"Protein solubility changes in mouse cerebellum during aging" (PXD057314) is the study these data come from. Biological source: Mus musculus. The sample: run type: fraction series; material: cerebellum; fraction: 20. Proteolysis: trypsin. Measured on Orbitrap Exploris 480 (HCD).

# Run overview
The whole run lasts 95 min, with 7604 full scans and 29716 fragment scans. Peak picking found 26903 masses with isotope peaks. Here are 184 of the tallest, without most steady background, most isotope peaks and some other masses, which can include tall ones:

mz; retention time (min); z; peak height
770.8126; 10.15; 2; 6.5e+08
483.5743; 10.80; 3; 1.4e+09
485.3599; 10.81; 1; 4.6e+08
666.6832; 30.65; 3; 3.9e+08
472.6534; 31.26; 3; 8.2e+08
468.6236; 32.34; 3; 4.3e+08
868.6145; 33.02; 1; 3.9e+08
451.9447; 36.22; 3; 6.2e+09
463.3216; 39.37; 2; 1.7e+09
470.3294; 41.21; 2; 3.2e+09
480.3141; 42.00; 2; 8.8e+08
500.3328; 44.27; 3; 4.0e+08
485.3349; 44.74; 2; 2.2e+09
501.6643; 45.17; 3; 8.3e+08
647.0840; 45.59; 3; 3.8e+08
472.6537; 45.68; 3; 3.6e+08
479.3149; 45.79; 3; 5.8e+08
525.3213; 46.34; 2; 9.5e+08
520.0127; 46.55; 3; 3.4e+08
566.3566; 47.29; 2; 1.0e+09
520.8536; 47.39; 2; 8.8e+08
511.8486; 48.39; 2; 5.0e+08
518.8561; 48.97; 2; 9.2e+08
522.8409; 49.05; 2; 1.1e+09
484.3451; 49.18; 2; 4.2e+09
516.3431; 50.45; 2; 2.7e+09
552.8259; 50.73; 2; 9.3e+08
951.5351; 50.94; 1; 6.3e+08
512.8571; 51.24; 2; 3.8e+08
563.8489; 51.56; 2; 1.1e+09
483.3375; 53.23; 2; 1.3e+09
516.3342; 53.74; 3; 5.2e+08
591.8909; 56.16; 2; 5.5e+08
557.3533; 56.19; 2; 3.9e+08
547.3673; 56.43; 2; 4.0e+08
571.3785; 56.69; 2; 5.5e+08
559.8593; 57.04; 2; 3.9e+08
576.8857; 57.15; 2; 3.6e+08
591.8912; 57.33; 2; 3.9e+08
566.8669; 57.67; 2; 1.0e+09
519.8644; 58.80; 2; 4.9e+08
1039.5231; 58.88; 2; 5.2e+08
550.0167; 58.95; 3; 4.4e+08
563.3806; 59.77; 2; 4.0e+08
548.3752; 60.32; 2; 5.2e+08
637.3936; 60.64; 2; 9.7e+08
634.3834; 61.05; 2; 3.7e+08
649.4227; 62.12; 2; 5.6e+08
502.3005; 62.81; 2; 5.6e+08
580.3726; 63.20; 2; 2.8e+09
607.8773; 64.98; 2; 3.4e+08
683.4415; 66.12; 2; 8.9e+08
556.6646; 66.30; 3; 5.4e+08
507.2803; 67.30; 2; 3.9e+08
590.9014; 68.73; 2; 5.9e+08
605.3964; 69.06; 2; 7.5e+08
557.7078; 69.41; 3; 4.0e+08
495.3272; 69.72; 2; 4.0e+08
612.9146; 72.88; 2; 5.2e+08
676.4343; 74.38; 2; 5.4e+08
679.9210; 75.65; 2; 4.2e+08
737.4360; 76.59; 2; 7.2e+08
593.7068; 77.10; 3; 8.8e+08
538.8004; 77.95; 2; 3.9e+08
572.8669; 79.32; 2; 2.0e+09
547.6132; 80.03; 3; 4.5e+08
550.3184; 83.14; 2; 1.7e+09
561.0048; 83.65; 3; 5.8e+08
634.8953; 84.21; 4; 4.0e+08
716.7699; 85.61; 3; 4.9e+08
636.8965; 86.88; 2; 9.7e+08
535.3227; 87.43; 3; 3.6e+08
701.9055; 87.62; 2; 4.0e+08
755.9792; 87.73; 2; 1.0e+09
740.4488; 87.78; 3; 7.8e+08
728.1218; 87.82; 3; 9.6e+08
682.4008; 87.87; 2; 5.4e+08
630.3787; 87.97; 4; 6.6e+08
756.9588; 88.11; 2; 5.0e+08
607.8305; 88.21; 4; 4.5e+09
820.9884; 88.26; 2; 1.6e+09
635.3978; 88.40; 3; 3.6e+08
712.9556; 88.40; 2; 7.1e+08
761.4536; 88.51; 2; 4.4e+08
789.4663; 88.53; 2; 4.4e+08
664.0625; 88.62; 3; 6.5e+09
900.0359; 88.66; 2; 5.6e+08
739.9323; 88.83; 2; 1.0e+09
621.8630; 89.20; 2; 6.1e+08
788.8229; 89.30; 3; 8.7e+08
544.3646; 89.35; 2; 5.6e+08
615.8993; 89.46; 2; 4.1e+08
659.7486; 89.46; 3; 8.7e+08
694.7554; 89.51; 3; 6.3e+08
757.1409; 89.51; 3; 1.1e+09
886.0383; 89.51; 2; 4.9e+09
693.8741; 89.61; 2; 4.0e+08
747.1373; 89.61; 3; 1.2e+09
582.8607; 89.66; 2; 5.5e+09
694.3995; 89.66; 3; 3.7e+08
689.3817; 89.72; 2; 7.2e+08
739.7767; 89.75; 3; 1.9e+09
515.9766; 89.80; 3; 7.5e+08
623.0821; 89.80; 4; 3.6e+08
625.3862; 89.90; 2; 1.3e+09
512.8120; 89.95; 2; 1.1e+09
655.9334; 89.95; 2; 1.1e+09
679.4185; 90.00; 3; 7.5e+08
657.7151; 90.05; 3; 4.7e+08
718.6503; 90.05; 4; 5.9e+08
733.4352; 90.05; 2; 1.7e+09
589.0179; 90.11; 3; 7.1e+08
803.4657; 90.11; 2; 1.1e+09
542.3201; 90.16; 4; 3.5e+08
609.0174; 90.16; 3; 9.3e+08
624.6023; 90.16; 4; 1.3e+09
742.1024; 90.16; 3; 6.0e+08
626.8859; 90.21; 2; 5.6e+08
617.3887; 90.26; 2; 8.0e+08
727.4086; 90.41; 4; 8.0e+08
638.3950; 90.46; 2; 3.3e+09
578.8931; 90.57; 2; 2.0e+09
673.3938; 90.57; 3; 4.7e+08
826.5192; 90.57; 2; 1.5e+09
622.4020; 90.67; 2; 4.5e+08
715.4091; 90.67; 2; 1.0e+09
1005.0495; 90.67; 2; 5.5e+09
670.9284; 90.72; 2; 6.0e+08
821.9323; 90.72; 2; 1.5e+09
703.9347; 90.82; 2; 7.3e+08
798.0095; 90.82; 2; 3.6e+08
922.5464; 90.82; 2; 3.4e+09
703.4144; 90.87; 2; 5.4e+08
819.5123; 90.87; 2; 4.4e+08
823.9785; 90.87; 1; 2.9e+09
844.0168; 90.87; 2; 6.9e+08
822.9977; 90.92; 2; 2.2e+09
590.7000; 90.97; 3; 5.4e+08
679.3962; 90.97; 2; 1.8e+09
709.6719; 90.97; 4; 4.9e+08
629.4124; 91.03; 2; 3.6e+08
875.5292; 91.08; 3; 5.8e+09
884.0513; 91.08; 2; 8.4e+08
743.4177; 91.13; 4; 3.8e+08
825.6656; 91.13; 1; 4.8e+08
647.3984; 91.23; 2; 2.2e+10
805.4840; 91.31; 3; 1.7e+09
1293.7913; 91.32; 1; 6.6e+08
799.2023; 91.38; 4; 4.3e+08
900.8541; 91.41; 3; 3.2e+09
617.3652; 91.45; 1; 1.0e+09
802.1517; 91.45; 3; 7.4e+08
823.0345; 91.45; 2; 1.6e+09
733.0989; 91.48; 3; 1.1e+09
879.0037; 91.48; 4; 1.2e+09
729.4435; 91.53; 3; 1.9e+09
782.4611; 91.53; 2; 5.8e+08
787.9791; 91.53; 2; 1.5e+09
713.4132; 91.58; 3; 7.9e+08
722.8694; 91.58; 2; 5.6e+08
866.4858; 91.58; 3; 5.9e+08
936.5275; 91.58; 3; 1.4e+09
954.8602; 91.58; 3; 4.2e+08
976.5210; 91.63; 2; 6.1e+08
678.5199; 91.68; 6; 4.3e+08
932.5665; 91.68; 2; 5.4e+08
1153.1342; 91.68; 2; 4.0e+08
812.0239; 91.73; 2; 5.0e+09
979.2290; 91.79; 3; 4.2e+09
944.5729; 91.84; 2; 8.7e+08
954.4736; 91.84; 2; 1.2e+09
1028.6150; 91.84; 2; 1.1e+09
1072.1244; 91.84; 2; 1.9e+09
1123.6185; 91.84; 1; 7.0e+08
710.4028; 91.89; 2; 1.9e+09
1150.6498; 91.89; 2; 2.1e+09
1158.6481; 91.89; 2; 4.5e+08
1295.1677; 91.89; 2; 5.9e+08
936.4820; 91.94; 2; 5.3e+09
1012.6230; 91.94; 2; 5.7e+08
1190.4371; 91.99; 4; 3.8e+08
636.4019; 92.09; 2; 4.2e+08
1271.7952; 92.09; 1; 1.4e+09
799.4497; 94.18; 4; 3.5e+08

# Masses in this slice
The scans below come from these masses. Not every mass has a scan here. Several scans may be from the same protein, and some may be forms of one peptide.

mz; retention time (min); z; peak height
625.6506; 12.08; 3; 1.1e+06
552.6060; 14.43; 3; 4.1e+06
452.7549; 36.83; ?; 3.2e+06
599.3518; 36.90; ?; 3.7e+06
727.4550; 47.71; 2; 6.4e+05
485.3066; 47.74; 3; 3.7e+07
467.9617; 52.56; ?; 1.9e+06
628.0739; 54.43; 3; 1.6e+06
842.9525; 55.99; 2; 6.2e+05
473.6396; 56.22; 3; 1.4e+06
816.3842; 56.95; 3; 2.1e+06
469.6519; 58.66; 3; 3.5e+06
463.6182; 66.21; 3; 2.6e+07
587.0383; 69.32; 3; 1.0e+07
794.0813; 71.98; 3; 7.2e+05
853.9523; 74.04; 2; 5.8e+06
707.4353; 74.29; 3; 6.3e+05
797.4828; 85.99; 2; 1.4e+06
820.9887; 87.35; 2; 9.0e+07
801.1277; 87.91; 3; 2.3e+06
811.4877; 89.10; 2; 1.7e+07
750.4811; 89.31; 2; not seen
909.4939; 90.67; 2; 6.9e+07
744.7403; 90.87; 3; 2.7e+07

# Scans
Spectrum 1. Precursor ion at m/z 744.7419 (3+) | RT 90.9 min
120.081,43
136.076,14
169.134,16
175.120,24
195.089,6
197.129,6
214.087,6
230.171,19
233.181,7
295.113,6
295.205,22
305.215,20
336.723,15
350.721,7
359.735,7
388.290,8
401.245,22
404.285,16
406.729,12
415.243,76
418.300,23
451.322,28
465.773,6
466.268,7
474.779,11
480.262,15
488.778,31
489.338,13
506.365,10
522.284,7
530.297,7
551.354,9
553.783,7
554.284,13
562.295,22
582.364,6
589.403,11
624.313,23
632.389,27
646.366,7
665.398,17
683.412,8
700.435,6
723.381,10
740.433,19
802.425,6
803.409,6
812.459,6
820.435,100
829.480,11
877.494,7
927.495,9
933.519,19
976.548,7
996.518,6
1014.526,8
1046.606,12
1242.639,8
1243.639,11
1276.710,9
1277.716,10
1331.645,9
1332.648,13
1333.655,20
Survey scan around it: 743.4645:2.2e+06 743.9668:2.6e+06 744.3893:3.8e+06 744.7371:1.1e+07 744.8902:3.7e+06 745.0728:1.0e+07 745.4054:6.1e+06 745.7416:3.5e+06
Fragment ions:
- y1 +K(tmtpro), 451.322
- y2 +M, 582.364
- y3 +T, 683.412
- y4 +G, 740.433
- y5 +H, 877.494
- b1 +(tmtpro)-V, 404.285
- b2 +F, 551.354
- b3 +N, 665.398
- b4 +F, 812.459
- b5 +D, 927.495
- b6 +S, 1014.526
- b8 +VE, 1242.639
- b6-H2O, 996.518
- immonium F, 120.081
- cleaved tag, 305.215
- b8 isotope, 1243.639
Best hit: (tmtpro)-VFNFDSVELHGTMK(tmtpro), probability 0.99
Protein: WD repeat-containing protein 20 (Wdr20, Q3UWE6)

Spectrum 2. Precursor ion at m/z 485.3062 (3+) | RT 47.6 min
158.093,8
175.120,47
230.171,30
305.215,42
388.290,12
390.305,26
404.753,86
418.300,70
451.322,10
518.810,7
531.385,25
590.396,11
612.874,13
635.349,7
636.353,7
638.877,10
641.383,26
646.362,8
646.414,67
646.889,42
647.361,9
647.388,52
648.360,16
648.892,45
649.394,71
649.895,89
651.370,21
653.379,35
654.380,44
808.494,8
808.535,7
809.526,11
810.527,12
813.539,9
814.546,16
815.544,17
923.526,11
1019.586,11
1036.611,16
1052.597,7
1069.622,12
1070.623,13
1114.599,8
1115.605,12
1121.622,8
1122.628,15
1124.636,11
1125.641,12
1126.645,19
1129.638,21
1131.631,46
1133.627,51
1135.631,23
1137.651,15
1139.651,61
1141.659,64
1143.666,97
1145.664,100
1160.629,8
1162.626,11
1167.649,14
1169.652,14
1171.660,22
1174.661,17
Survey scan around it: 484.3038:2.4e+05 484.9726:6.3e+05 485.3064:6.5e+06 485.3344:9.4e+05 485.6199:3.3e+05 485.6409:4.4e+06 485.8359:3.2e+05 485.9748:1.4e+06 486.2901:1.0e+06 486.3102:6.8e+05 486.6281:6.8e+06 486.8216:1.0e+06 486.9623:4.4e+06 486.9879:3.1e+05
Fragment ions:
- y1 +R, 175.120
- y4 +SNK(tmtpro), 808.494
- y4^2, 404.753
- y5 +D, 923.526
- y6 +L, 1036.611
- y6^2, 518.810
- b1 +(tmtpro)-I, 418.300
- b2 +L, 531.385
- b3 +D, 646.414
- y1-NH3, 158.093
- y2-NH3, 590.396
- y6-NH3, 1019.586
- a1, 390.305
- cleaved tag, 305.215
Best hit: (tmtpro)-ILDSNK(tmtpro)R, probability 0.50; else other, probability 0.50
Protein: Transportin-1 (Tnpo1, Q8BFY9), if the peptide is right

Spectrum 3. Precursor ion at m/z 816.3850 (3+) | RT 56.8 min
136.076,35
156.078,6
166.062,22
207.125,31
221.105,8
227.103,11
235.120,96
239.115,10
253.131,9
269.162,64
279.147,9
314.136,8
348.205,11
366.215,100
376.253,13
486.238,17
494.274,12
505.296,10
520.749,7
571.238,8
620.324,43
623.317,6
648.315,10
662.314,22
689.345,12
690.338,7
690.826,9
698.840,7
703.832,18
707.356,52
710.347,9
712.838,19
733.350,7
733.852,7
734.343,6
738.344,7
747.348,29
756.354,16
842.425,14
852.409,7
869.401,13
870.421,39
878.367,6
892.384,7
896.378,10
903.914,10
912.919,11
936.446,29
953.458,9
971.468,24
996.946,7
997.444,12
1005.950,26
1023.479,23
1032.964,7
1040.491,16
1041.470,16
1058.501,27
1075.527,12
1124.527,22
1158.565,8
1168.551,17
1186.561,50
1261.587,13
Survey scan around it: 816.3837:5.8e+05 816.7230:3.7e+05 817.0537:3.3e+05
Fragment ions:
- y2 +HL, 269.162
- y3 +P, 366.215
- y5 +GA, 494.274
- y6 +E, 623.317
- y7 +S, 710.347
- y9 +PE, 936.446
- y10 +S, 1023.479
- y11 +T, 1124.527
- y12 +H, 1261.587
- b1 +(tmtpro)-A, 376.253
- b2 +E, 505.296
- b3 +D, 620.324
- b4 +S, 707.356
- b5 +Y, 870.421
- b6 +T, 971.468
- b7 +S, 1058.501
- b8 +Q, 1186.561
- b9^2 +H, 662.314
- b10^2 +T, 712.838
- b11^2 +S, 756.354
- b13^2 +PE, 869.401
- b14^2 +S, 912.919
- b16^2 +EG, 1005.950
- b17^2 +A, 1041.470
- y3-H2O, 348.205
- b4-H2O, 689.345
- b5-H2O, 852.409
- b6-H2O, 953.458
- b7-H2O, 1040.491
- b8-H2O, 1168.551
- b10-H2O^2, 703.832
- b11-H2O^2, 747.348
- b14-H2O^2, 903.914
- b16-H2O^2, 996.946
- b16-NH3^2, 997.444
- b17-NH3^2, 1032.964
- a5, 842.425
- a8, 1158.565
- PH-CO internal, 207.125
- HT-H2O internal, 221.105
- PE internal, 227.103
- PH internal, 235.120
- HT internal, 239.115
- SPE internal, 314.136
- PESEGA internal, 571.238
- immonium Y, 136.076
Best hit: (tmtpro)-AEDSYTSQHTSPESEGAPHL, probability 0.99
Protein: Epidermal growth factor receptor kinase substrate 8-like protein 2 (Eps8l2, Q99K30)

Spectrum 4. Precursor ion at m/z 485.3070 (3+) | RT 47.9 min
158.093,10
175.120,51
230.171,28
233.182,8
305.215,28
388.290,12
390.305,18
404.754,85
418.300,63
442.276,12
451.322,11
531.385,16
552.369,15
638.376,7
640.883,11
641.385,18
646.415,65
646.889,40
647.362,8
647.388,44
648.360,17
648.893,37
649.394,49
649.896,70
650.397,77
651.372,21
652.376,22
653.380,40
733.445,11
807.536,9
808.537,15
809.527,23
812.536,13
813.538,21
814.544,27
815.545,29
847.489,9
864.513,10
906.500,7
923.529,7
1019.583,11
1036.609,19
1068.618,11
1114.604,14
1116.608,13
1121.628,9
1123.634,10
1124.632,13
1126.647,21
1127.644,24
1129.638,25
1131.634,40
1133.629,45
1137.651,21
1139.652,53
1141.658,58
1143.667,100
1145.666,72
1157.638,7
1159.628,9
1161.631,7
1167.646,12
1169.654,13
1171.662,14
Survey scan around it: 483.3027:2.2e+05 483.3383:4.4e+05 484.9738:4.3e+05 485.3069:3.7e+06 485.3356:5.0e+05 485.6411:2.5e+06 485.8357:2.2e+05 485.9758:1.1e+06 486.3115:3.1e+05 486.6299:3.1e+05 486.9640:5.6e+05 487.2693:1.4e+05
Fragment ions:
- y1 +R, 175.120
- y4^2 +SNK(tmtpro), 404.754
- y5 +D, 923.529
- y6 +L, 1036.609
- b1 +(tmtpro)-I, 418.300
- b2 +L, 531.385
- b3 +D, 646.415
- b4 +S, 733.445
- b5 +N, 847.489
- y1-NH3, 158.093
- y5-NH3, 906.500
- y6-NH3, 1019.583
- a1, 390.305
- cleaved tag, 305.215
Best hit: (tmtpro)-ILDSNK(tmtpro)R, probability 0.85; else (tmtpro)-ILDSK(tmtpro)GGR, probability 0.10
Another sequence also explains some of the peaks.
Protein: Transportin-1 (Tnpo1, Q8BFY9)

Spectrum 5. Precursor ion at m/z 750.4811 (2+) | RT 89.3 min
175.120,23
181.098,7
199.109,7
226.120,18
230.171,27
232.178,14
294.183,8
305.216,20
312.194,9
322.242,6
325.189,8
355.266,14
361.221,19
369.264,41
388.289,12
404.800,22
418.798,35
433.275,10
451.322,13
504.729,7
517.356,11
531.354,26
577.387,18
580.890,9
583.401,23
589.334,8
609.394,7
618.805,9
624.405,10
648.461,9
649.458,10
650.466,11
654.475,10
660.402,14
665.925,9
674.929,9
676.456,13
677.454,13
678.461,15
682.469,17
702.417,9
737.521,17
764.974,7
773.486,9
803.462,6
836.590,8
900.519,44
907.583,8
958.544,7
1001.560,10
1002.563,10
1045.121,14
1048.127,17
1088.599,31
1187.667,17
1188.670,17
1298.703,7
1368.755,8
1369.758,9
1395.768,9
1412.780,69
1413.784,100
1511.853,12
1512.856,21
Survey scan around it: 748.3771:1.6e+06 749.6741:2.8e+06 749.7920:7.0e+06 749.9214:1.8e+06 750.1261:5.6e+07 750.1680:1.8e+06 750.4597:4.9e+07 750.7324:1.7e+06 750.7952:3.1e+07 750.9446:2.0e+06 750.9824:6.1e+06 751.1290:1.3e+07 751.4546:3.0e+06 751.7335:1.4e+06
Fragment ions:
- y1 +K(tmtpro), 451.322
- b1 +(tmtpro)-Q, 433.275
- b4 +AGV, 660.402
- b5 +I, 773.486
- cleaved tag, 305.216
Best hit: (tmtpro)-QAGVIYLK(tmtpro), probability 0.85; else other, probability 0.15
Protein: Importin-7 (Ipo7, Q9EPL8)

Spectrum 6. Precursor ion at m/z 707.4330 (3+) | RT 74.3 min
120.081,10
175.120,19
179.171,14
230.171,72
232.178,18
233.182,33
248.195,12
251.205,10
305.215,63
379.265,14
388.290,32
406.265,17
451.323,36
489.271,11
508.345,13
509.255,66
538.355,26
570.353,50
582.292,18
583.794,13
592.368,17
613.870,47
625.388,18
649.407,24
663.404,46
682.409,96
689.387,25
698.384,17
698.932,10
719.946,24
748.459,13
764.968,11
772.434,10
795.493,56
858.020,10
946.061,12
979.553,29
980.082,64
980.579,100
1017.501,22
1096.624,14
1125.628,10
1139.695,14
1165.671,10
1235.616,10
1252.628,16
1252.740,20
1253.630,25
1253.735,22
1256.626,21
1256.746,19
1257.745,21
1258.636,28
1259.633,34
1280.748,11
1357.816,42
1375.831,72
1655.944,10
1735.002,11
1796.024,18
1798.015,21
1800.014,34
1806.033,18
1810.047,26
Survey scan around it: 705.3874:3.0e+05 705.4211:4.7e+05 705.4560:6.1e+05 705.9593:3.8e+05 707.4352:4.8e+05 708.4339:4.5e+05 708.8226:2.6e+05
Fragment ions:
- y1 +K(tmtpro), 451.323
- y2 +S, 538.355
- y3 +S, 625.388
- y4 +G, 682.409
- y5 +I, 795.493
- y8 +DSV, 1096.624
- y9^2 +K(tmtpro), 764.968
- y11^2 +SV, 858.020
- b1 +(tmtpro)-T, 406.265
- b3 +SV, 592.368
- b5 +K(tmtpro)D, 1139.695
- b5^2, 570.353
- b6^2 +S, 613.870
- b7^2 +V, 663.404
- b8^2 +I, 719.946
- b9^2 +G, 748.459
- cleaved tag, 305.215
Best hit: (tmtpro)-TSVK(tmtpro)DSVIGSSK(tmtpro), probability 0.99
Protein: Zinc finger protein 644 (Zfp644, E9QA22)

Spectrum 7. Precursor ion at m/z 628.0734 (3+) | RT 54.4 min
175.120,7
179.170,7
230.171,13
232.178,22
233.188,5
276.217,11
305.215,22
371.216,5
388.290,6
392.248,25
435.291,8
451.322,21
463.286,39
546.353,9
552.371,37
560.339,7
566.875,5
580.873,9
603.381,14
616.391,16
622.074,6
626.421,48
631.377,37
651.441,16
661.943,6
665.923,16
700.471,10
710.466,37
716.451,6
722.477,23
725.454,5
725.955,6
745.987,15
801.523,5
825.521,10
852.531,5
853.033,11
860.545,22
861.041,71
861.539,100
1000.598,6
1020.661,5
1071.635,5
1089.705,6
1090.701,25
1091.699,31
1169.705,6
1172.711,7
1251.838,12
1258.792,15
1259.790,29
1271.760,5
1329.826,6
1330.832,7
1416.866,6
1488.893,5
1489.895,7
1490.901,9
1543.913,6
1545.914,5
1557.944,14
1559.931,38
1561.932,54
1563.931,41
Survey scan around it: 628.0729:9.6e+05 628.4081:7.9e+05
Fragment ions:
- y1 +K(tmtpro), 451.322
- y2 +T, 552.371
- y4 +GL, 722.477
- y6 +K(tmtpro)P, 1251.838
- y6^2, 626.421
- y7^2 +A, 661.943
- b3 +(tmtpro)-TPG, 560.339
- b4 +A, 631.377
- b6^2 +K(tmtpro)P, 580.873
- b8 +GL, 1330.832
- b8^2, 665.923
- b9^2 +T, 716.451
- y5-H2O, 801.523
- a4, 603.381
- prec-H2O^3, 622.074
- K(tmtpro)PGL internal, 700.471
- cleaved tag, 305.215
Best hit: (tmtpro)-TPGAK(tmtpro)PGLTK(tmtpro), probability 0.85; else (tmtpro)-TGPAK(tmtpro)PGLTK(tmtpro), probability 0.05
Two adjacent residues could be the other way round.
Protein: Growth/differentiation factor 5 (Gdf5, P43027)

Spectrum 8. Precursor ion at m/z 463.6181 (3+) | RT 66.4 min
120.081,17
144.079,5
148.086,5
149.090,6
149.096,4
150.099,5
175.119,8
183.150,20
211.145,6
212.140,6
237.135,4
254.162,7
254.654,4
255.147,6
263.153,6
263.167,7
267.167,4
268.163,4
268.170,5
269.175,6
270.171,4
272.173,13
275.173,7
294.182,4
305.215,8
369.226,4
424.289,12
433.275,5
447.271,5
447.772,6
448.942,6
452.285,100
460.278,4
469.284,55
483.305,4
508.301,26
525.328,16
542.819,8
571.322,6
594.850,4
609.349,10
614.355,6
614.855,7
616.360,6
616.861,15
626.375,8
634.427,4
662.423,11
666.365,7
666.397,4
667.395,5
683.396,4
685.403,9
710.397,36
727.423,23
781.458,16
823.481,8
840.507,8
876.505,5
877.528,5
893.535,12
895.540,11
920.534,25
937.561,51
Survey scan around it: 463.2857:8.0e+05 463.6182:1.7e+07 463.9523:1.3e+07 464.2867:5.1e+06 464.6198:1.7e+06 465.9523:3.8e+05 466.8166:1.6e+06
Fragment ions:
- y1 +R, 175.119
- y2 +P, 272.173
- y4 +PR, 525.328
- y4^2, 263.167
- y5 +T, 626.375
- y6 +T, 727.423
- y7 +I, 840.507
- y8 +P, 937.561
- y8^2, 469.284
- b1 +(tmtpro)-F, 452.285
- b3 +PI, 662.423
- y2-H2O, 254.162
- y2-NH3, 255.147
- y4-NH3, 508.301
- y4-NH3^2, 254.654
- y5-NH3, 609.349
- y6-NH3, 710.397
- y7-NH3, 823.481
- y8-NH3, 920.534
- y8-H2O^2, 460.278
- a1, 424.289
- a3, 634.427
- PI-CO internal, 183.150
- PI internal, 211.145
- PITTPR internal, 666.397
- immonium F, 120.081
- cleaved tag, 305.215
Best hit: (tmtpro)-FPITTPRPR, probability 0.99
Protein: Hyaluronan and proteoglycan link protein 2 (Hapln2, Q9ESM3)

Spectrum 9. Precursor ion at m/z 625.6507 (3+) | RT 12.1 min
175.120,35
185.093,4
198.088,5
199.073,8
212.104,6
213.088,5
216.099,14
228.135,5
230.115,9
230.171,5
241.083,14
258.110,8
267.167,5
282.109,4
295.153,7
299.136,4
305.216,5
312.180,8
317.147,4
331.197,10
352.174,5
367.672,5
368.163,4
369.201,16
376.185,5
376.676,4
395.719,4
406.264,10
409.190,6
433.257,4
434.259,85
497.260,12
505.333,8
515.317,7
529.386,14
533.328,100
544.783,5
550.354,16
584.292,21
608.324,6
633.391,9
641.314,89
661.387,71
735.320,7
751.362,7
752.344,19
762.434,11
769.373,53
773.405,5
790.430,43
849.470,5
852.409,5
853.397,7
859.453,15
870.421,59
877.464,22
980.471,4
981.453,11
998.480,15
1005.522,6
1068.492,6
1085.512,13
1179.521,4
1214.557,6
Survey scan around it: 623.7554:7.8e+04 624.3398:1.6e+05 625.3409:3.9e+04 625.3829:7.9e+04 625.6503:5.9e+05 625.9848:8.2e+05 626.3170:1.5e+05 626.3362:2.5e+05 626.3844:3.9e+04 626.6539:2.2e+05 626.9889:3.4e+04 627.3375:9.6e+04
Fragment ions:
- y1 +R, 175.120
- y2 +H, 312.180
- y3 +G, 369.201
- y4 +Q, 497.260
- y5 +S, 584.292
- y6 +G, 641.314
- y7 +Q, 769.373
- y8 +T, 870.421
- y9 +Q, 998.480
- y10 +S, 1085.512
- y11 +E, 1214.557
- b1 +(tmtpro)-E, 434.259
- b2 +V, 533.328
- b3 +Q, 661.387
- b4 +E, 790.430
- b5 +S, 877.464
- b6 +Q, 1005.522
- y2-NH3, 295.153
- y3-NH3, 352.174
- y7-H2O, 751.362
- y7-NH3, 752.344
- y7-H2O^2, 376.185
- y7-NH3^2, 376.676
- y8-H2O, 852.409
- y8-NH3, 853.397
- y9-H2O, 980.471
- y9-NH3, 981.453
- y10-NH3, 1068.492
- b2-H2O, 515.317
- b4-NH3, 773.405
- b5-H2O, 859.453
- a1, 406.264
- a2, 505.333
- a3, 633.391
- a4, 762.434
- a5, 849.470
- SQ-H2O internal, 198.088
- QT-H2O internal, 212.104
- SQ internal, 216.099
- VQ internal, 228.135
- QT internal, 230.115
- QE internal, 258.110
- SQT-H2O internal, 299.136
- SQT internal, 317.147
- cleaved tag, 305.216
Best hit: (tmtpro)-EVQESQTQGSQGHR, probability 0.99
Protein: Rho GTPase-activating protein 31 (Arhgap31, A6X8Z5)

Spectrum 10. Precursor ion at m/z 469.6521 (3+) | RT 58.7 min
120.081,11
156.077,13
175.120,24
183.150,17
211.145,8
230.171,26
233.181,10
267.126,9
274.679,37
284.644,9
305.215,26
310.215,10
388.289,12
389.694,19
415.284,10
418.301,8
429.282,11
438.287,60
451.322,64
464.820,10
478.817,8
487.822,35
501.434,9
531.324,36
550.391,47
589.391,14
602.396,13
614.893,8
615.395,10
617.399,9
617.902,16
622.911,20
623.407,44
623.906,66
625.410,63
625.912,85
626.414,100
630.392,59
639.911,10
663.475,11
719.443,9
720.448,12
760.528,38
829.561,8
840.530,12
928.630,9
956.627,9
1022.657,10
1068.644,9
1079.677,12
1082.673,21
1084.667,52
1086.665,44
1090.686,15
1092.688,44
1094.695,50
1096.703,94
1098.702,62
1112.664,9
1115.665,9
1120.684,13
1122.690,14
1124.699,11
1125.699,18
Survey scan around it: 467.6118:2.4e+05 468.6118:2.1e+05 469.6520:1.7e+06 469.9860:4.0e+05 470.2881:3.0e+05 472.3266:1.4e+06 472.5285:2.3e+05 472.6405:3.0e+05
Fragment ions:
- y1 +K(tmtpro), 451.322
- y2 +V, 550.391
- y3 +L, 663.475
- y4 +P, 760.528
- b2^2 +(tmtpro)-SR, 274.679
- b5^2 +VPL, 429.282
- b6 +V, 956.627
- b6^2, 478.817
- b2-NH3, 531.324
- b3-NH3, 630.392
- b5-NH3, 840.530
- a6, 928.630
- VPL internal, 310.215
- cleaved tag, 305.215
Best hit: (tmtpro)-SRVPLVK(tmtpro), probability 0.99
Protein: Ensconsin (Map7, O88735)

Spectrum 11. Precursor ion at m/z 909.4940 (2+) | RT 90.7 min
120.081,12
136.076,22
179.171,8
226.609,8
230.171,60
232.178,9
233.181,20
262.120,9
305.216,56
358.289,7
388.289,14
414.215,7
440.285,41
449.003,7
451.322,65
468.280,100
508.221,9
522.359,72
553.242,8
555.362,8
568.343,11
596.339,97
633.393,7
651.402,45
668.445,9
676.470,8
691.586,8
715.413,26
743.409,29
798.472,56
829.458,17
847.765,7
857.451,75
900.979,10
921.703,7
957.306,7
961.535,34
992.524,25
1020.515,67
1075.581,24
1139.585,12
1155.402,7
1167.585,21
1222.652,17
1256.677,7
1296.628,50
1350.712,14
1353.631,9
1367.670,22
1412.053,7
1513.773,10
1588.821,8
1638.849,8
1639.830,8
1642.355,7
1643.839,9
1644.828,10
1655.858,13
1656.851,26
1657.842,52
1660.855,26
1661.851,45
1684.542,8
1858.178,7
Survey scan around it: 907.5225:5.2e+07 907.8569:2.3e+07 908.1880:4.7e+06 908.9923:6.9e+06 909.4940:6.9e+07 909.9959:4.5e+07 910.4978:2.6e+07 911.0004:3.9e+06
Fragment ions:
- y1 +K(tmtpro), 451.322
- y2 +A, 522.359
- y3 +E, 651.402
- y4 +F, 798.472
- y5 +Y, 961.535
- y6 +N, 1075.581
- y7 +F, 1222.652
- y8 +Q, 1350.712
- b1 +(tmtpro)-Y, 468.280
- b2 +Q, 596.339
- b3 +F, 743.409
- b4 +N, 857.451
- b5 +Y, 1020.515
- b6 +F, 1167.585
- b7 +E, 1296.628
- b8 +A, 1367.670
- y3-H2O, 633.393
- a1, 440.285
- a2, 568.343
- a3, 715.413
- a4, 829.458
- a5, 992.524
- a6, 1139.585
- prec-NH3^2, 900.979
- FN internal, 262.120
- QFNY internal, 553.242
- immonium F, 120.081
- immonium Y, 136.076
- cleaved tag, 305.216
Best hit: (tmtpro)-YQFNYFEAK(tmtpro), probability 0.99
Protein: Hyaluronan and proteoglycan link protein 2 (Hapln2, Q9ESM3)

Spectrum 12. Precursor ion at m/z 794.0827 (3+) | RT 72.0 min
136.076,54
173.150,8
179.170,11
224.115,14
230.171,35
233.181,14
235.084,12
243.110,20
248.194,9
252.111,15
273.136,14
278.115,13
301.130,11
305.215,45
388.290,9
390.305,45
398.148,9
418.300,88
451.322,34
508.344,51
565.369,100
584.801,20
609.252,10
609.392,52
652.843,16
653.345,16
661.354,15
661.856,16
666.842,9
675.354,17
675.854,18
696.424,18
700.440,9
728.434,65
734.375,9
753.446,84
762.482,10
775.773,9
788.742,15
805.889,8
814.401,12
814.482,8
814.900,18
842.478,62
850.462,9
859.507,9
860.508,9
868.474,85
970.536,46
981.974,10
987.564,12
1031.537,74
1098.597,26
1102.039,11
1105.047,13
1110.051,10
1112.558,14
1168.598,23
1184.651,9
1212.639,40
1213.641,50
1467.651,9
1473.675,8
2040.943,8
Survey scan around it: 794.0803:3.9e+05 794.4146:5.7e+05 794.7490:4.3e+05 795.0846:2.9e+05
Fragment ions:
- y1 +K(tmtpro), 451.322
- y2 +G, 508.344
- y3 +T, 609.392
- y4 +S, 696.424
- y5 +G, 753.446
- y6 +D, 868.474
- y7 +Y, 1031.537
- y8 +H, 1168.598
- y8^2, 584.801
- y14^2, 981.974
- b1 +(tmtpro)-I, 418.300
- b2 +F, 565.369
- b3 +Y, 728.434
- b4 +N, 842.478
- b5 +Q, 970.536
- b6 +Q, 1098.597
- b7 +N, 1212.639
- b8^2 +H, 675.354
- b10^2 +YD, 814.401
- y6-H2O, 850.462
- b8-NH3^2, 666.842
- b10-NH3^2, 805.889
- a1, 390.305
- a3, 700.440
- a4, 814.482
- a7, 1184.651
- NH-CO internal, 224.115
- NQ internal, 243.110
- NH internal, 252.111
- HY-CO internal, 273.136
- YN internal, 278.115
- HY internal, 301.130
- immonium Y, 136.076
- cleaved tag, 305.215
- b8^2 isotope, 675.854
- b10^2 isotope, 814.900
- b7 isotope, 1213.641
Best hit: (tmtpro)-IFYNQQNHYDGSTGK(tmtpro), probability 0.99
Protein: Adiponectin (Adipoq, Q60994)

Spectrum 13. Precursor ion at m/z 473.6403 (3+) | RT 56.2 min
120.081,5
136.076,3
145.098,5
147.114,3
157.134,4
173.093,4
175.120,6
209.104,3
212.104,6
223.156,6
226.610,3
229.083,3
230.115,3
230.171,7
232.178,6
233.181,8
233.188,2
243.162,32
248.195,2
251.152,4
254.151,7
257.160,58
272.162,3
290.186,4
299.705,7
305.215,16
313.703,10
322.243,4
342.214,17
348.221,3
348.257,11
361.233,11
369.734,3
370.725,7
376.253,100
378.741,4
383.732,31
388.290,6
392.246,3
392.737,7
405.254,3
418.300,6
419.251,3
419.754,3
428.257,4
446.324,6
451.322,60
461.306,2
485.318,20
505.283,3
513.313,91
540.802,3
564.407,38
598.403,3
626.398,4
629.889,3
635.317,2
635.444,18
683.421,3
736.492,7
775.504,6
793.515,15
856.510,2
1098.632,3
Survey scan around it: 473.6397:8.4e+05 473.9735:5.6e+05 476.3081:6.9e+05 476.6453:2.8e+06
Fragment ions:
- y1 +K(tmtpro), 451.322
- y2 +L, 564.407
- y3 +A, 635.444
- y4 +T, 736.492
- y5 +G, 793.515
- b1 +(tmtpro)-A, 376.253
- b2 +H, 513.313
- b2^2, 257.160
- b3 +L, 626.398
- b3^2, 313.703
- b4 +G, 683.421
- b4^2, 342.214
- b5^2 +T, 392.737
- b6^2 +A, 428.257
- y5-H2O, 775.504
- b5-H2O^2, 383.732
- b6-H2O^2, 419.251
- a1, 348.257
- a2, 485.318
- a3, 598.403
- TA-CO internal, 145.098
- TA internal, 173.093
- GTA-H2O internal, 212.104
- HL-CO internal, 223.156
- GTA internal, 230.115
- HL internal, 251.152
- LGT-H2O internal, 254.151
- LGT internal, 272.162
- cleaved tag, 305.215
Best hit: (tmtpro)-AHLGTALK(tmtpro), probability 0.99
Protein: Small ribosomal subunit protein uS12 (Rps23, P62267)

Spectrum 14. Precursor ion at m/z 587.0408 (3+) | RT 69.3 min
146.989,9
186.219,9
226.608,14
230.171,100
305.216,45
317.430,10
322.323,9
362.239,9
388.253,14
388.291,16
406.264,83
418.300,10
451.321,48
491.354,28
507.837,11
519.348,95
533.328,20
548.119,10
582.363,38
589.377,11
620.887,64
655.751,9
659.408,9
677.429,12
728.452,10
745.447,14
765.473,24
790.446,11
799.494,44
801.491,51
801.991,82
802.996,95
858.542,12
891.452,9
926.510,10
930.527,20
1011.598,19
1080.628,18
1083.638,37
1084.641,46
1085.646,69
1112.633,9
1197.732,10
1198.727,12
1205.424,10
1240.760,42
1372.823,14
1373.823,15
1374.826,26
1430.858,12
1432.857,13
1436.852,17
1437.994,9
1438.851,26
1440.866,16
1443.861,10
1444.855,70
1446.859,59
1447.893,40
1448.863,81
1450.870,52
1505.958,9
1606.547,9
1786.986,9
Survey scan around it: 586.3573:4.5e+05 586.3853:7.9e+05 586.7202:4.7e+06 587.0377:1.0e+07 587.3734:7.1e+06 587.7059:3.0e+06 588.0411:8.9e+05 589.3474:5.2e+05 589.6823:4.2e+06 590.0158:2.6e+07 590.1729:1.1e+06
Fragment ions:
- y1 +K(tmtpro), 451.321
- y2 +M, 582.363
- y3^2 +K(tmtpro), 507.837
- y5 +PE, 1240.760
- y5^2, 620.887
- y6^2 +I, 677.429
- b1 +(tmtpro)-T, 406.264
- b2 +I, 519.348
- b4 +PE, 745.447
- b5^2 +K(tmtpro), 589.377
- a2, 491.354
- PEK(tmtpro) internal, 659.408
- PEK(tmtpro)M internal, 790.446
- cleaved tag, 305.216
Best hit: (tmtpro)-TIPEK(tmtpro)MK(tmtpro), probability 0.98
Protein: Glutathione S-transferase Mu 1 (Gstm1, P10649)

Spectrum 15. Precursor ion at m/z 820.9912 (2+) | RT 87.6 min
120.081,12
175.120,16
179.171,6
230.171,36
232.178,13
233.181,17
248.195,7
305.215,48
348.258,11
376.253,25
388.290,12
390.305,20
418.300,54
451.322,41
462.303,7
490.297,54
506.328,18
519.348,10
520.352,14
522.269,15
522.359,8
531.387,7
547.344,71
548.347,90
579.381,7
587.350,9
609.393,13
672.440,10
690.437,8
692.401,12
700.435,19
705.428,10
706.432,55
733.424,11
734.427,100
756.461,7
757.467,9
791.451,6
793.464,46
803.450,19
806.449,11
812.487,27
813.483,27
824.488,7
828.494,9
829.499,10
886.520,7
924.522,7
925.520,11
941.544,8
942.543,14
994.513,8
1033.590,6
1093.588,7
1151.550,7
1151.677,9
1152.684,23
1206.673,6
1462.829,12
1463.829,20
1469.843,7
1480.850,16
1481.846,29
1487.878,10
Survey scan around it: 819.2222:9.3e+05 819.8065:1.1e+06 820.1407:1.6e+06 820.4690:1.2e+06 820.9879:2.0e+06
Fragment ions:
- y1 +K(tmtpro), 451.322
- y2 +A, 522.359
- y3 +S, 609.393
- y4 +F, 756.461
- y5 +G, 813.483
- y6 +Q, 941.544
- y8 +PI, 1151.677
- b1 +(tmtpro)-A, 376.253
- b2 +N, 490.297
- b3 +P, 587.350
- b4 +I, 700.435
- b5 +Q, 828.494
- y6-NH3, 924.522
- a1, 348.258
- a2, 462.303
- a4, 672.440
- immonium F, 120.081
- cleaved tag, 305.215
Best hit: (tmtpro)-ANPIQGFSAK(tmtpro), probability 0.99
Protein: Cytochrome c oxidase subunit 4 isoform 1, mitochondrial (Cox4i1, P19783)

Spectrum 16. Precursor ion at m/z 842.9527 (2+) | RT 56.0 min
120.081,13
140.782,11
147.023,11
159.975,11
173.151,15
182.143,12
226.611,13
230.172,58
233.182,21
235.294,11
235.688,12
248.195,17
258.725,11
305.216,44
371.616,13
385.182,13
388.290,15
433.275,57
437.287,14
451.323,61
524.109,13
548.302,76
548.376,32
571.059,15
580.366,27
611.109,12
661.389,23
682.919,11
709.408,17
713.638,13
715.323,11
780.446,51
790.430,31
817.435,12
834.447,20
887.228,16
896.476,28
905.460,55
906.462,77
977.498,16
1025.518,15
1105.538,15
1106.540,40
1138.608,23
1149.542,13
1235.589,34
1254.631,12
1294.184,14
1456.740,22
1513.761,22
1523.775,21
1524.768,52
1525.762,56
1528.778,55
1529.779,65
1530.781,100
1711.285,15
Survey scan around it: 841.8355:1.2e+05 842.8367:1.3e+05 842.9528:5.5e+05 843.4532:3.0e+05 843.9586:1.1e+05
Fragment ions:
- y1 +K(tmtpro), 451.323
- y2 +E, 580.366
- y3 +E, 709.408
- y4 +A, 780.446
- b1 +(tmtpro)-Q, 433.275
- b2 +D, 548.302
- b3 +I, 661.389
- b4 +E, 790.430
- b5 +D, 905.460
- b7 +AE, 1105.538
- cleaved tag, 305.216
Best hit: (tmtpro)-QDIEDAEEK(tmtpro), probability 0.99
Protein: RNA polymerase I-specific transcription initiation factor RRN3 (Rrn3, B2RS91)

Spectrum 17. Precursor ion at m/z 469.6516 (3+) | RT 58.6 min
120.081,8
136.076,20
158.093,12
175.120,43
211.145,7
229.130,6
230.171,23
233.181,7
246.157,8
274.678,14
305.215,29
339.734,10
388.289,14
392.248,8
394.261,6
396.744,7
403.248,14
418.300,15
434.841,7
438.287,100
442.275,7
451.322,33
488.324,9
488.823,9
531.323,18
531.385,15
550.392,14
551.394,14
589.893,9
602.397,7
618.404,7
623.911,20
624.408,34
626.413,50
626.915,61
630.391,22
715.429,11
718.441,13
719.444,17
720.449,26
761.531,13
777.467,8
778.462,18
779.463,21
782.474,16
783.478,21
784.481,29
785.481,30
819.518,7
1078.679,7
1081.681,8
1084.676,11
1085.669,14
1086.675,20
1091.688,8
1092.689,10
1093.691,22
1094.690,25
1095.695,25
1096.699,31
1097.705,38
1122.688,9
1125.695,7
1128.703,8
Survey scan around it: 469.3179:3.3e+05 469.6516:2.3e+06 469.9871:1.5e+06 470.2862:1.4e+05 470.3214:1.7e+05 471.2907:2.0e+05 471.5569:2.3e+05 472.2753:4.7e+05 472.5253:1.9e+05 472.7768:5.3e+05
The same precursor as scan 10 and at about the same time. The peaks in common include scan 10's b2^2, y1 and y2.
Fragment ions:
- y1 +K(tmtpro), 451.322
- y2 +V, 550.392
- b1 +(tmtpro)-S, 392.248
- b2^2 +R, 274.678
- b2-NH3, 531.323
- b3-NH3, 630.391
- cleaved tag, 305.215
Best hit: (tmtpro)-SRVPLVK(tmtpro), probability 0.90
Protein: Ensconsin (Map7, O88735)

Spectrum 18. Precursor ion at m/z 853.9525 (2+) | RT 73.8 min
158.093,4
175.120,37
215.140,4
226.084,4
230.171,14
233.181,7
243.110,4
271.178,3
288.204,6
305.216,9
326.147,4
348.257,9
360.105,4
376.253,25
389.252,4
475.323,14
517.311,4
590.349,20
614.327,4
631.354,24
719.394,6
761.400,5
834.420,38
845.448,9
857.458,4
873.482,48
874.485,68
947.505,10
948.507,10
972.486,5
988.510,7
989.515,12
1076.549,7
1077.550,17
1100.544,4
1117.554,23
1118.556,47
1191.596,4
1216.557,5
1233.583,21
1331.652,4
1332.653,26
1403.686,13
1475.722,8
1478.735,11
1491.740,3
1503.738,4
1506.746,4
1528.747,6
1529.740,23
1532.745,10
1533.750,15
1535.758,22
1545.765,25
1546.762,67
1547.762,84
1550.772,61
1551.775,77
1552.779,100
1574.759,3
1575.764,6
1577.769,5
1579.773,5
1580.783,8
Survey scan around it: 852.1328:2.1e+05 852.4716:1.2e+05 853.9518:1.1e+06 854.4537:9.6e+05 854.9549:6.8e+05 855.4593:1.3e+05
Fragment ions:
- y1 +R, 175.120
- y2 +L, 288.204
- y3 +T, 389.252
- y4 +Q, 517.311
- y5 +N, 631.354
- y7 +LE, 873.482
- y8 +D, 988.510
- y9 +E, 1117.554
- y11 +VD, 1331.652
- b1 +(tmtpro)-A, 376.253
- b2 +V, 475.323
- b3 +D, 590.349
- b4 +E, 719.394
- b5 +D, 834.420
- b6 +L, 947.505
- b7 +E, 1076.549
- y1-NH3, 158.093
- y2-NH3, 271.178
- y5-NH3, 614.327
- a1, 348.257
- DED internal, 360.105
- cleaved tag, 305.216
- b6 isotope, 948.507
Best hit: (tmtpro)-AVDEDLENQTLR, probability 0.99
Protein: Kinesin-associated protein 3 (Kifap3, P70188)

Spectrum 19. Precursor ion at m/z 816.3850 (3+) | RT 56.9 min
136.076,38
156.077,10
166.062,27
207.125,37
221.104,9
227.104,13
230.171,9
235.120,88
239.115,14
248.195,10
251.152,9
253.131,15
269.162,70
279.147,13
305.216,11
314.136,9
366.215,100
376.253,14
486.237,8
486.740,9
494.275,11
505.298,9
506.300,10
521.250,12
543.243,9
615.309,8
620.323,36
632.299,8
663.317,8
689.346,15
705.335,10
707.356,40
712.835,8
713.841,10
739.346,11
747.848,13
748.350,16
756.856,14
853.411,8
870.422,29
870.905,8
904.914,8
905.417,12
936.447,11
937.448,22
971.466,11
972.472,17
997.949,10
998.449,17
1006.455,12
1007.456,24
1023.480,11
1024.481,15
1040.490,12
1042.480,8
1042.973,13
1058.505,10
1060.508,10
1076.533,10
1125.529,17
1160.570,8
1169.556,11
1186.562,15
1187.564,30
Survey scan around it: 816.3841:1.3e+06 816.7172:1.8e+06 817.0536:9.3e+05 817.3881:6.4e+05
The same precursor as scan 3 and at about the same time. Shared peaks include that scan's b7, b8, b10^2, y2, y3, y5, y9 and y10.
Fragment ions:
- y2 +HL, 269.162
- y3 +P, 366.215
- y5 +GA, 494.275
- y9, 936.447
- y10 +S, 1023.480
- y16^2, 870.905
- b1 +(tmtpro)-A, 376.253
- b2 +E, 505.298
- b3 +D, 620.323
- b4 +S, 707.356
- b5 +Y, 870.422
- b6 +T, 971.466
- b7 +S, 1058.505
- b8 +Q, 1186.562
- b10^2 +HT, 712.835
- y2-H2O, 251.152
- y17-H2O^2, 905.417
- b4-H2O, 689.346
- b7-H2O, 1040.490
- b11-NH3^2, 747.848
- PH-CO internal, 207.125
- HT-H2O internal, 221.104
- PE internal, 227.104
- PH internal, 235.120
- HT internal, 239.115
- SPE internal, 314.136
- immonium Y, 136.076
- cleaved tag, 305.216
- b11-NH3^2 isotope, 748.350
Best hit: (tmtpro)-AEDSYTSQHTSPESEGAPHL, probability 0.99
Protein: Epidermal growth factor receptor kinase substrate 8-like protein 2 (Eps8l2, Q99K30)

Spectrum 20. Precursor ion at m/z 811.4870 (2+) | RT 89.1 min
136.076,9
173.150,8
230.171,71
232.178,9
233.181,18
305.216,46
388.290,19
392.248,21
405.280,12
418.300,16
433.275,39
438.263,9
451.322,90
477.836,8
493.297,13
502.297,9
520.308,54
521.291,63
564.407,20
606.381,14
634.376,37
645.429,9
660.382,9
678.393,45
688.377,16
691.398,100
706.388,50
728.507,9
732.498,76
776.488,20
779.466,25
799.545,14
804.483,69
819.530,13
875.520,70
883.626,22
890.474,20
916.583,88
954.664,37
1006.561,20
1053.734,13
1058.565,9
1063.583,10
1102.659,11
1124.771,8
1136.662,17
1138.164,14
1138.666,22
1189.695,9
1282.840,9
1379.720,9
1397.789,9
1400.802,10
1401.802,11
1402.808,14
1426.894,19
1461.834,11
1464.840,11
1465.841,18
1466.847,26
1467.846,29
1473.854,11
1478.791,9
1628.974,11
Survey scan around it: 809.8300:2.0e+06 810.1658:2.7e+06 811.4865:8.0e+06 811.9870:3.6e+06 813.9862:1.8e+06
Fragment ions:
- y1 +K(tmtpro), 451.322
- y2 +L, 564.407
- y4 +PA, 732.498
- y5 +S, 819.530
- y6 +P, 916.583
- y7 +W, 1102.659
- y8 +S, 1189.695
- b1 +(tmtpro)-Q, 433.275
- b2 +S, 520.308
- b3 +W, 706.388
- b5 +PS, 890.474
- b7 +PA, 1058.565
- b2-H2O, 502.297
- b3-H2O, 688.377
- a1, 405.280
- a3, 678.393
- cleaved tag, 305.216
Best hit: (tmtpro)-QSWPSPALK(tmtpro), probability 0.99
Protein: Ankyrin repeat and LEM domain-containing protein 2 (Ankle2, Q6P1H6)

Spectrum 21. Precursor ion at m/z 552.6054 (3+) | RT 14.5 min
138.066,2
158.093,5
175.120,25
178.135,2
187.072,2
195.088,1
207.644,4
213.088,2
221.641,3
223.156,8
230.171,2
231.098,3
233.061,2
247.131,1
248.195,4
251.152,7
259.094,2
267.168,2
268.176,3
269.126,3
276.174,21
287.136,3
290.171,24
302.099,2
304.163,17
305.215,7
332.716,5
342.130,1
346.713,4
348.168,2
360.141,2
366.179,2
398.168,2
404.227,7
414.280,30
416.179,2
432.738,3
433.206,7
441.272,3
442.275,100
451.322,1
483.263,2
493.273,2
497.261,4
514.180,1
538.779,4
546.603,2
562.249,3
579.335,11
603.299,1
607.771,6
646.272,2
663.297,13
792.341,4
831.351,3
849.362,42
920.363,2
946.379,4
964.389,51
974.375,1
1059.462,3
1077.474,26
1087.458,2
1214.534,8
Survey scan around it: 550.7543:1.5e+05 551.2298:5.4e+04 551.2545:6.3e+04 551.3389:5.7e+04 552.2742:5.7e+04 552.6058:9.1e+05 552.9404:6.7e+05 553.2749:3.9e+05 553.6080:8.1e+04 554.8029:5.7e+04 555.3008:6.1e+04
Fragment ions:
- y1 +R, 175.120
- y2 +E, 304.163
- y3 +E, 433.206
- y4 +E, 562.249
- y5 +T, 663.297
- y6 +E, 792.341
- y7 +G, 849.362
- y8 +D, 964.389
- y9 +L, 1077.474
- y10 +H, 1214.534
- y10^2, 607.771
- b1 +(tmtpro)-H, 442.275
- b1^2, 221.641
- b2 +H, 579.335
- b2^2, 290.171
- b3^2 +L, 346.713
- b4^2 +D, 404.227
- b5^2 +G, 432.738
- b6^2 +E, 497.261
- y1-NH3, 158.093
- y2-NH3, 287.136
- y3-NH3, 416.179
- y5-NH3, 646.272
- y7-H2O, 831.351
- y8-H2O, 946.379
- y9-H2O, 1059.462
- b7-H2O^2, 538.779
- b8-H2O^2, 603.299
- a1, 414.280
- prec-H2O^3, 546.603
- GE internal, 187.072
- ET-H2O internal, 213.088
- HL-CO internal, 223.156
- ET internal, 231.098
- HL internal, 251.152
- EE internal, 259.094
- DGE internal, 302.099
- ETE-H2O internal, 342.130
- ETE internal, 360.141
- HLD internal, 366.179
- cleaved tag, 305.215
Best hit: (tmtpro)-HHLDGETEEER, probability 0.99
Protein: Glutathione S-transferase Mu 1 (Gstm1, P10649)

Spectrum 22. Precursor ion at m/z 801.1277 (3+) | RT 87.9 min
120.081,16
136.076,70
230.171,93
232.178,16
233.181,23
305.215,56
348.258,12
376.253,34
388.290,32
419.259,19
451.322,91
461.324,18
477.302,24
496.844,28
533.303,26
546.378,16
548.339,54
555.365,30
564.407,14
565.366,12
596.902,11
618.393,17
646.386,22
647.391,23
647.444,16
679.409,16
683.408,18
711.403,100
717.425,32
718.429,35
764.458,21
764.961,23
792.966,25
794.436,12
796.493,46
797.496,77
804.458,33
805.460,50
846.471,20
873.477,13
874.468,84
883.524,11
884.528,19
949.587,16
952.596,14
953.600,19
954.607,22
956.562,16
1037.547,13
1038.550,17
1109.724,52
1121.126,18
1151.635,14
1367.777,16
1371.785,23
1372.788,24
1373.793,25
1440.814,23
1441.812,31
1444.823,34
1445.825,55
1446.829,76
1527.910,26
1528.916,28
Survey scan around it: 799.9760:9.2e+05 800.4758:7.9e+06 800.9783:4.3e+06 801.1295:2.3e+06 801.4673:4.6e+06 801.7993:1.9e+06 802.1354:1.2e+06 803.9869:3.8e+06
Fragment ions:
- y1 +K(tmtpro), 451.322
- y4 +PEK(tmtpro), 1109.724
- y4^2, 555.365
- y8, 1527.910
- y8^2, 764.458
- b1 +(tmtpro)-A, 376.253
- b2 +T, 477.302
- b3 +A, 548.339
- b4 +Y, 711.403
- b5 +Y, 874.468
- a1, 348.258
- a4, 683.408
- a5, 846.471
- immonium F, 120.081
- immonium Y, 136.076
- cleaved tag, 305.215
- y8^2 isotope, 764.961
- y8 isotope, 1528.916
Best hit: (tmtpro)-ATAYYPSSFPEK(tmtpro)K(tmtpro), probability 0.99
Protein: Transmembrane protein 119 (Tmem119, Q8R138)

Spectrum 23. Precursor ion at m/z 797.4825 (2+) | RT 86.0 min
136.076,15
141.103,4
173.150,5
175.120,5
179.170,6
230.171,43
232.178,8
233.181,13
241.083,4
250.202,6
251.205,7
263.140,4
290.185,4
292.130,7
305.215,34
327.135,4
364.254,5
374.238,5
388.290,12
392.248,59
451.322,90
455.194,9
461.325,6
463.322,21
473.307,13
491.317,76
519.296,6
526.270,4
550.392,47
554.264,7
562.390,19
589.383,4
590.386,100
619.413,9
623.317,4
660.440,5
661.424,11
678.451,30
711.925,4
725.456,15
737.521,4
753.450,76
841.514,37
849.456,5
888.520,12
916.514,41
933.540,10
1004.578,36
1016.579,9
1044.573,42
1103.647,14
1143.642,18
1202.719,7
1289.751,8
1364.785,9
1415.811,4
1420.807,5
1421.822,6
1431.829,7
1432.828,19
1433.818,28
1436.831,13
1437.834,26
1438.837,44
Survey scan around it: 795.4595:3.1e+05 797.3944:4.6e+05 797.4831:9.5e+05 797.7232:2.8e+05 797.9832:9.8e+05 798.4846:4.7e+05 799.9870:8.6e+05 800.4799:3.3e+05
Fragment ions:
- y1 +K(tmtpro), 451.322
- y2 +V, 550.392
- y3 +Q, 678.451
- y4 +Y, 841.514
- y5 +Y, 1004.578
- y6 +V, 1103.647
- y7 +V, 1202.719
- b1 +(tmtpro)-S, 392.248
- b2 +V, 491.317
- b3 +V, 590.386
- b4 +Y, 753.450
- b5 +Y, 916.514
- b6 +Q, 1044.573
- b7 +V, 1143.642
- y3-H2O, 660.440
- y3-NH3, 661.424
- b2-H2O, 473.307
- a1, 364.254
- a2, 463.322
- a3, 562.390
- a4, 725.456
- a5, 888.520
- a6, 1016.579
- VY internal, 263.140
- YQ internal, 292.130
- YY internal, 327.135
- YYQ internal, 455.194
- VYYQ internal, 554.264
- immonium Y, 136.076
- cleaved tag, 305.215
Best hit: (tmtpro)-SVVYYQVK(tmtpro), probability 0.99
Protein: Dedicator of cytokinesis protein 5 (Dock5, B2RY04) (or a close relative)

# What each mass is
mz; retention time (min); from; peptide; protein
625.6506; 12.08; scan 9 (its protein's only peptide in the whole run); (tmtpro)-EVQESQTQGSQGHR; Arhgap31 (rests on one peptide)
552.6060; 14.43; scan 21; (tmtpro)-HHLDGETEEER; Gstm1
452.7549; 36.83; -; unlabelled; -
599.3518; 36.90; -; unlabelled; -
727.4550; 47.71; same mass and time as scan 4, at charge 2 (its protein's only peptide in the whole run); (tmtpro)-ILDSNK(tmtpro)R; Tnpo1 (rests on one peptide)
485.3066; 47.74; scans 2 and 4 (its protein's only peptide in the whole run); (tmtpro)-ILDSNK(tmtpro)R; Tnpo1 (rests on one peptide)
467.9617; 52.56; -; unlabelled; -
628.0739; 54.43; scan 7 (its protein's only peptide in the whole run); (tmtpro)-TPGAK(tmtpro)PGLTK(tmtpro); Gdf5 (rests on one peptide)
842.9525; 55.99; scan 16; (tmtpro)-QDIEDAEEK(tmtpro); Rrn3
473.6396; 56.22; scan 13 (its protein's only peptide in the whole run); (tmtpro)-AHLGTALK(tmtpro); Rps23 (rests on one peptide)
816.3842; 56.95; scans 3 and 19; (tmtpro)-AEDSYTSQHTSPESEGAPHL; Eps8l2
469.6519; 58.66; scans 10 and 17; (tmtpro)-SRVPLVK(tmtpro); Map7
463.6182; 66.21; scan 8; (tmtpro)-FPITTPRPR; Hapln2
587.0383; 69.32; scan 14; (tmtpro)-TIPEK(tmtpro)MK(tmtpro); Gstm1
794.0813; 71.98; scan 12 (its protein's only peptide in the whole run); (tmtpro)-IFYNQQNHYDGSTGK(tmtpro); Adipoq (rests on one peptide)
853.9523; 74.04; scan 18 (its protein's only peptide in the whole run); (tmtpro)-AVDEDLENQTLR; Kifap3 (rests on one peptide)
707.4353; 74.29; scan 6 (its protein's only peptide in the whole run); (tmtpro)-TSVK(tmtpro)DSVIGSSK(tmtpro); Zfp644 (rests on one peptide)
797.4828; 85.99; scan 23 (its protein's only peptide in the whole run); (tmtpro)-SVVYYQVK(tmtpro); Dock5 (or a close relative) (rests on one peptide)
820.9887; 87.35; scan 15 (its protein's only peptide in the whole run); (tmtpro)-ANPIQGFSAK(tmtpro); Cox4i1 (rests on one peptide)
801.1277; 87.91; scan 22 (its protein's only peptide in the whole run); (tmtpro)-ATAYYPSSFPEK(tmtpro)K(tmtpro); Tmem119 (rests on one peptide)
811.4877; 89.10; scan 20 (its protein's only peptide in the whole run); (tmtpro)-QSWPSPALK(tmtpro); Ankle2 (rests on one peptide)
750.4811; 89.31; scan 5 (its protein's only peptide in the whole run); (tmtpro)-QAGVIYLK(tmtpro); Ipo7 (rests on one peptide)
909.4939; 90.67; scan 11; (tmtpro)-YQFNYFEAK(tmtpro); Hapln2
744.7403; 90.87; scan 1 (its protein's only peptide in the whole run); (tmtpro)-VFNFDSVELHGTMK(tmtpro); Wdr20 (rests on one peptide)

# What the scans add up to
- Scans 8 and 11: 2 peptides of Hyaluronan and proteoglycan link protein 2 (Hapln2, Q9ESM3). These scans cover residues 160-168 and 303-311 of its 341 residues.
- Scans 14 and 21: 2 peptides of Glutathione S-transferase Mu 1 (Gstm1, P10649). These scans cover residues 84-94 and 130-136 of its 218 residues.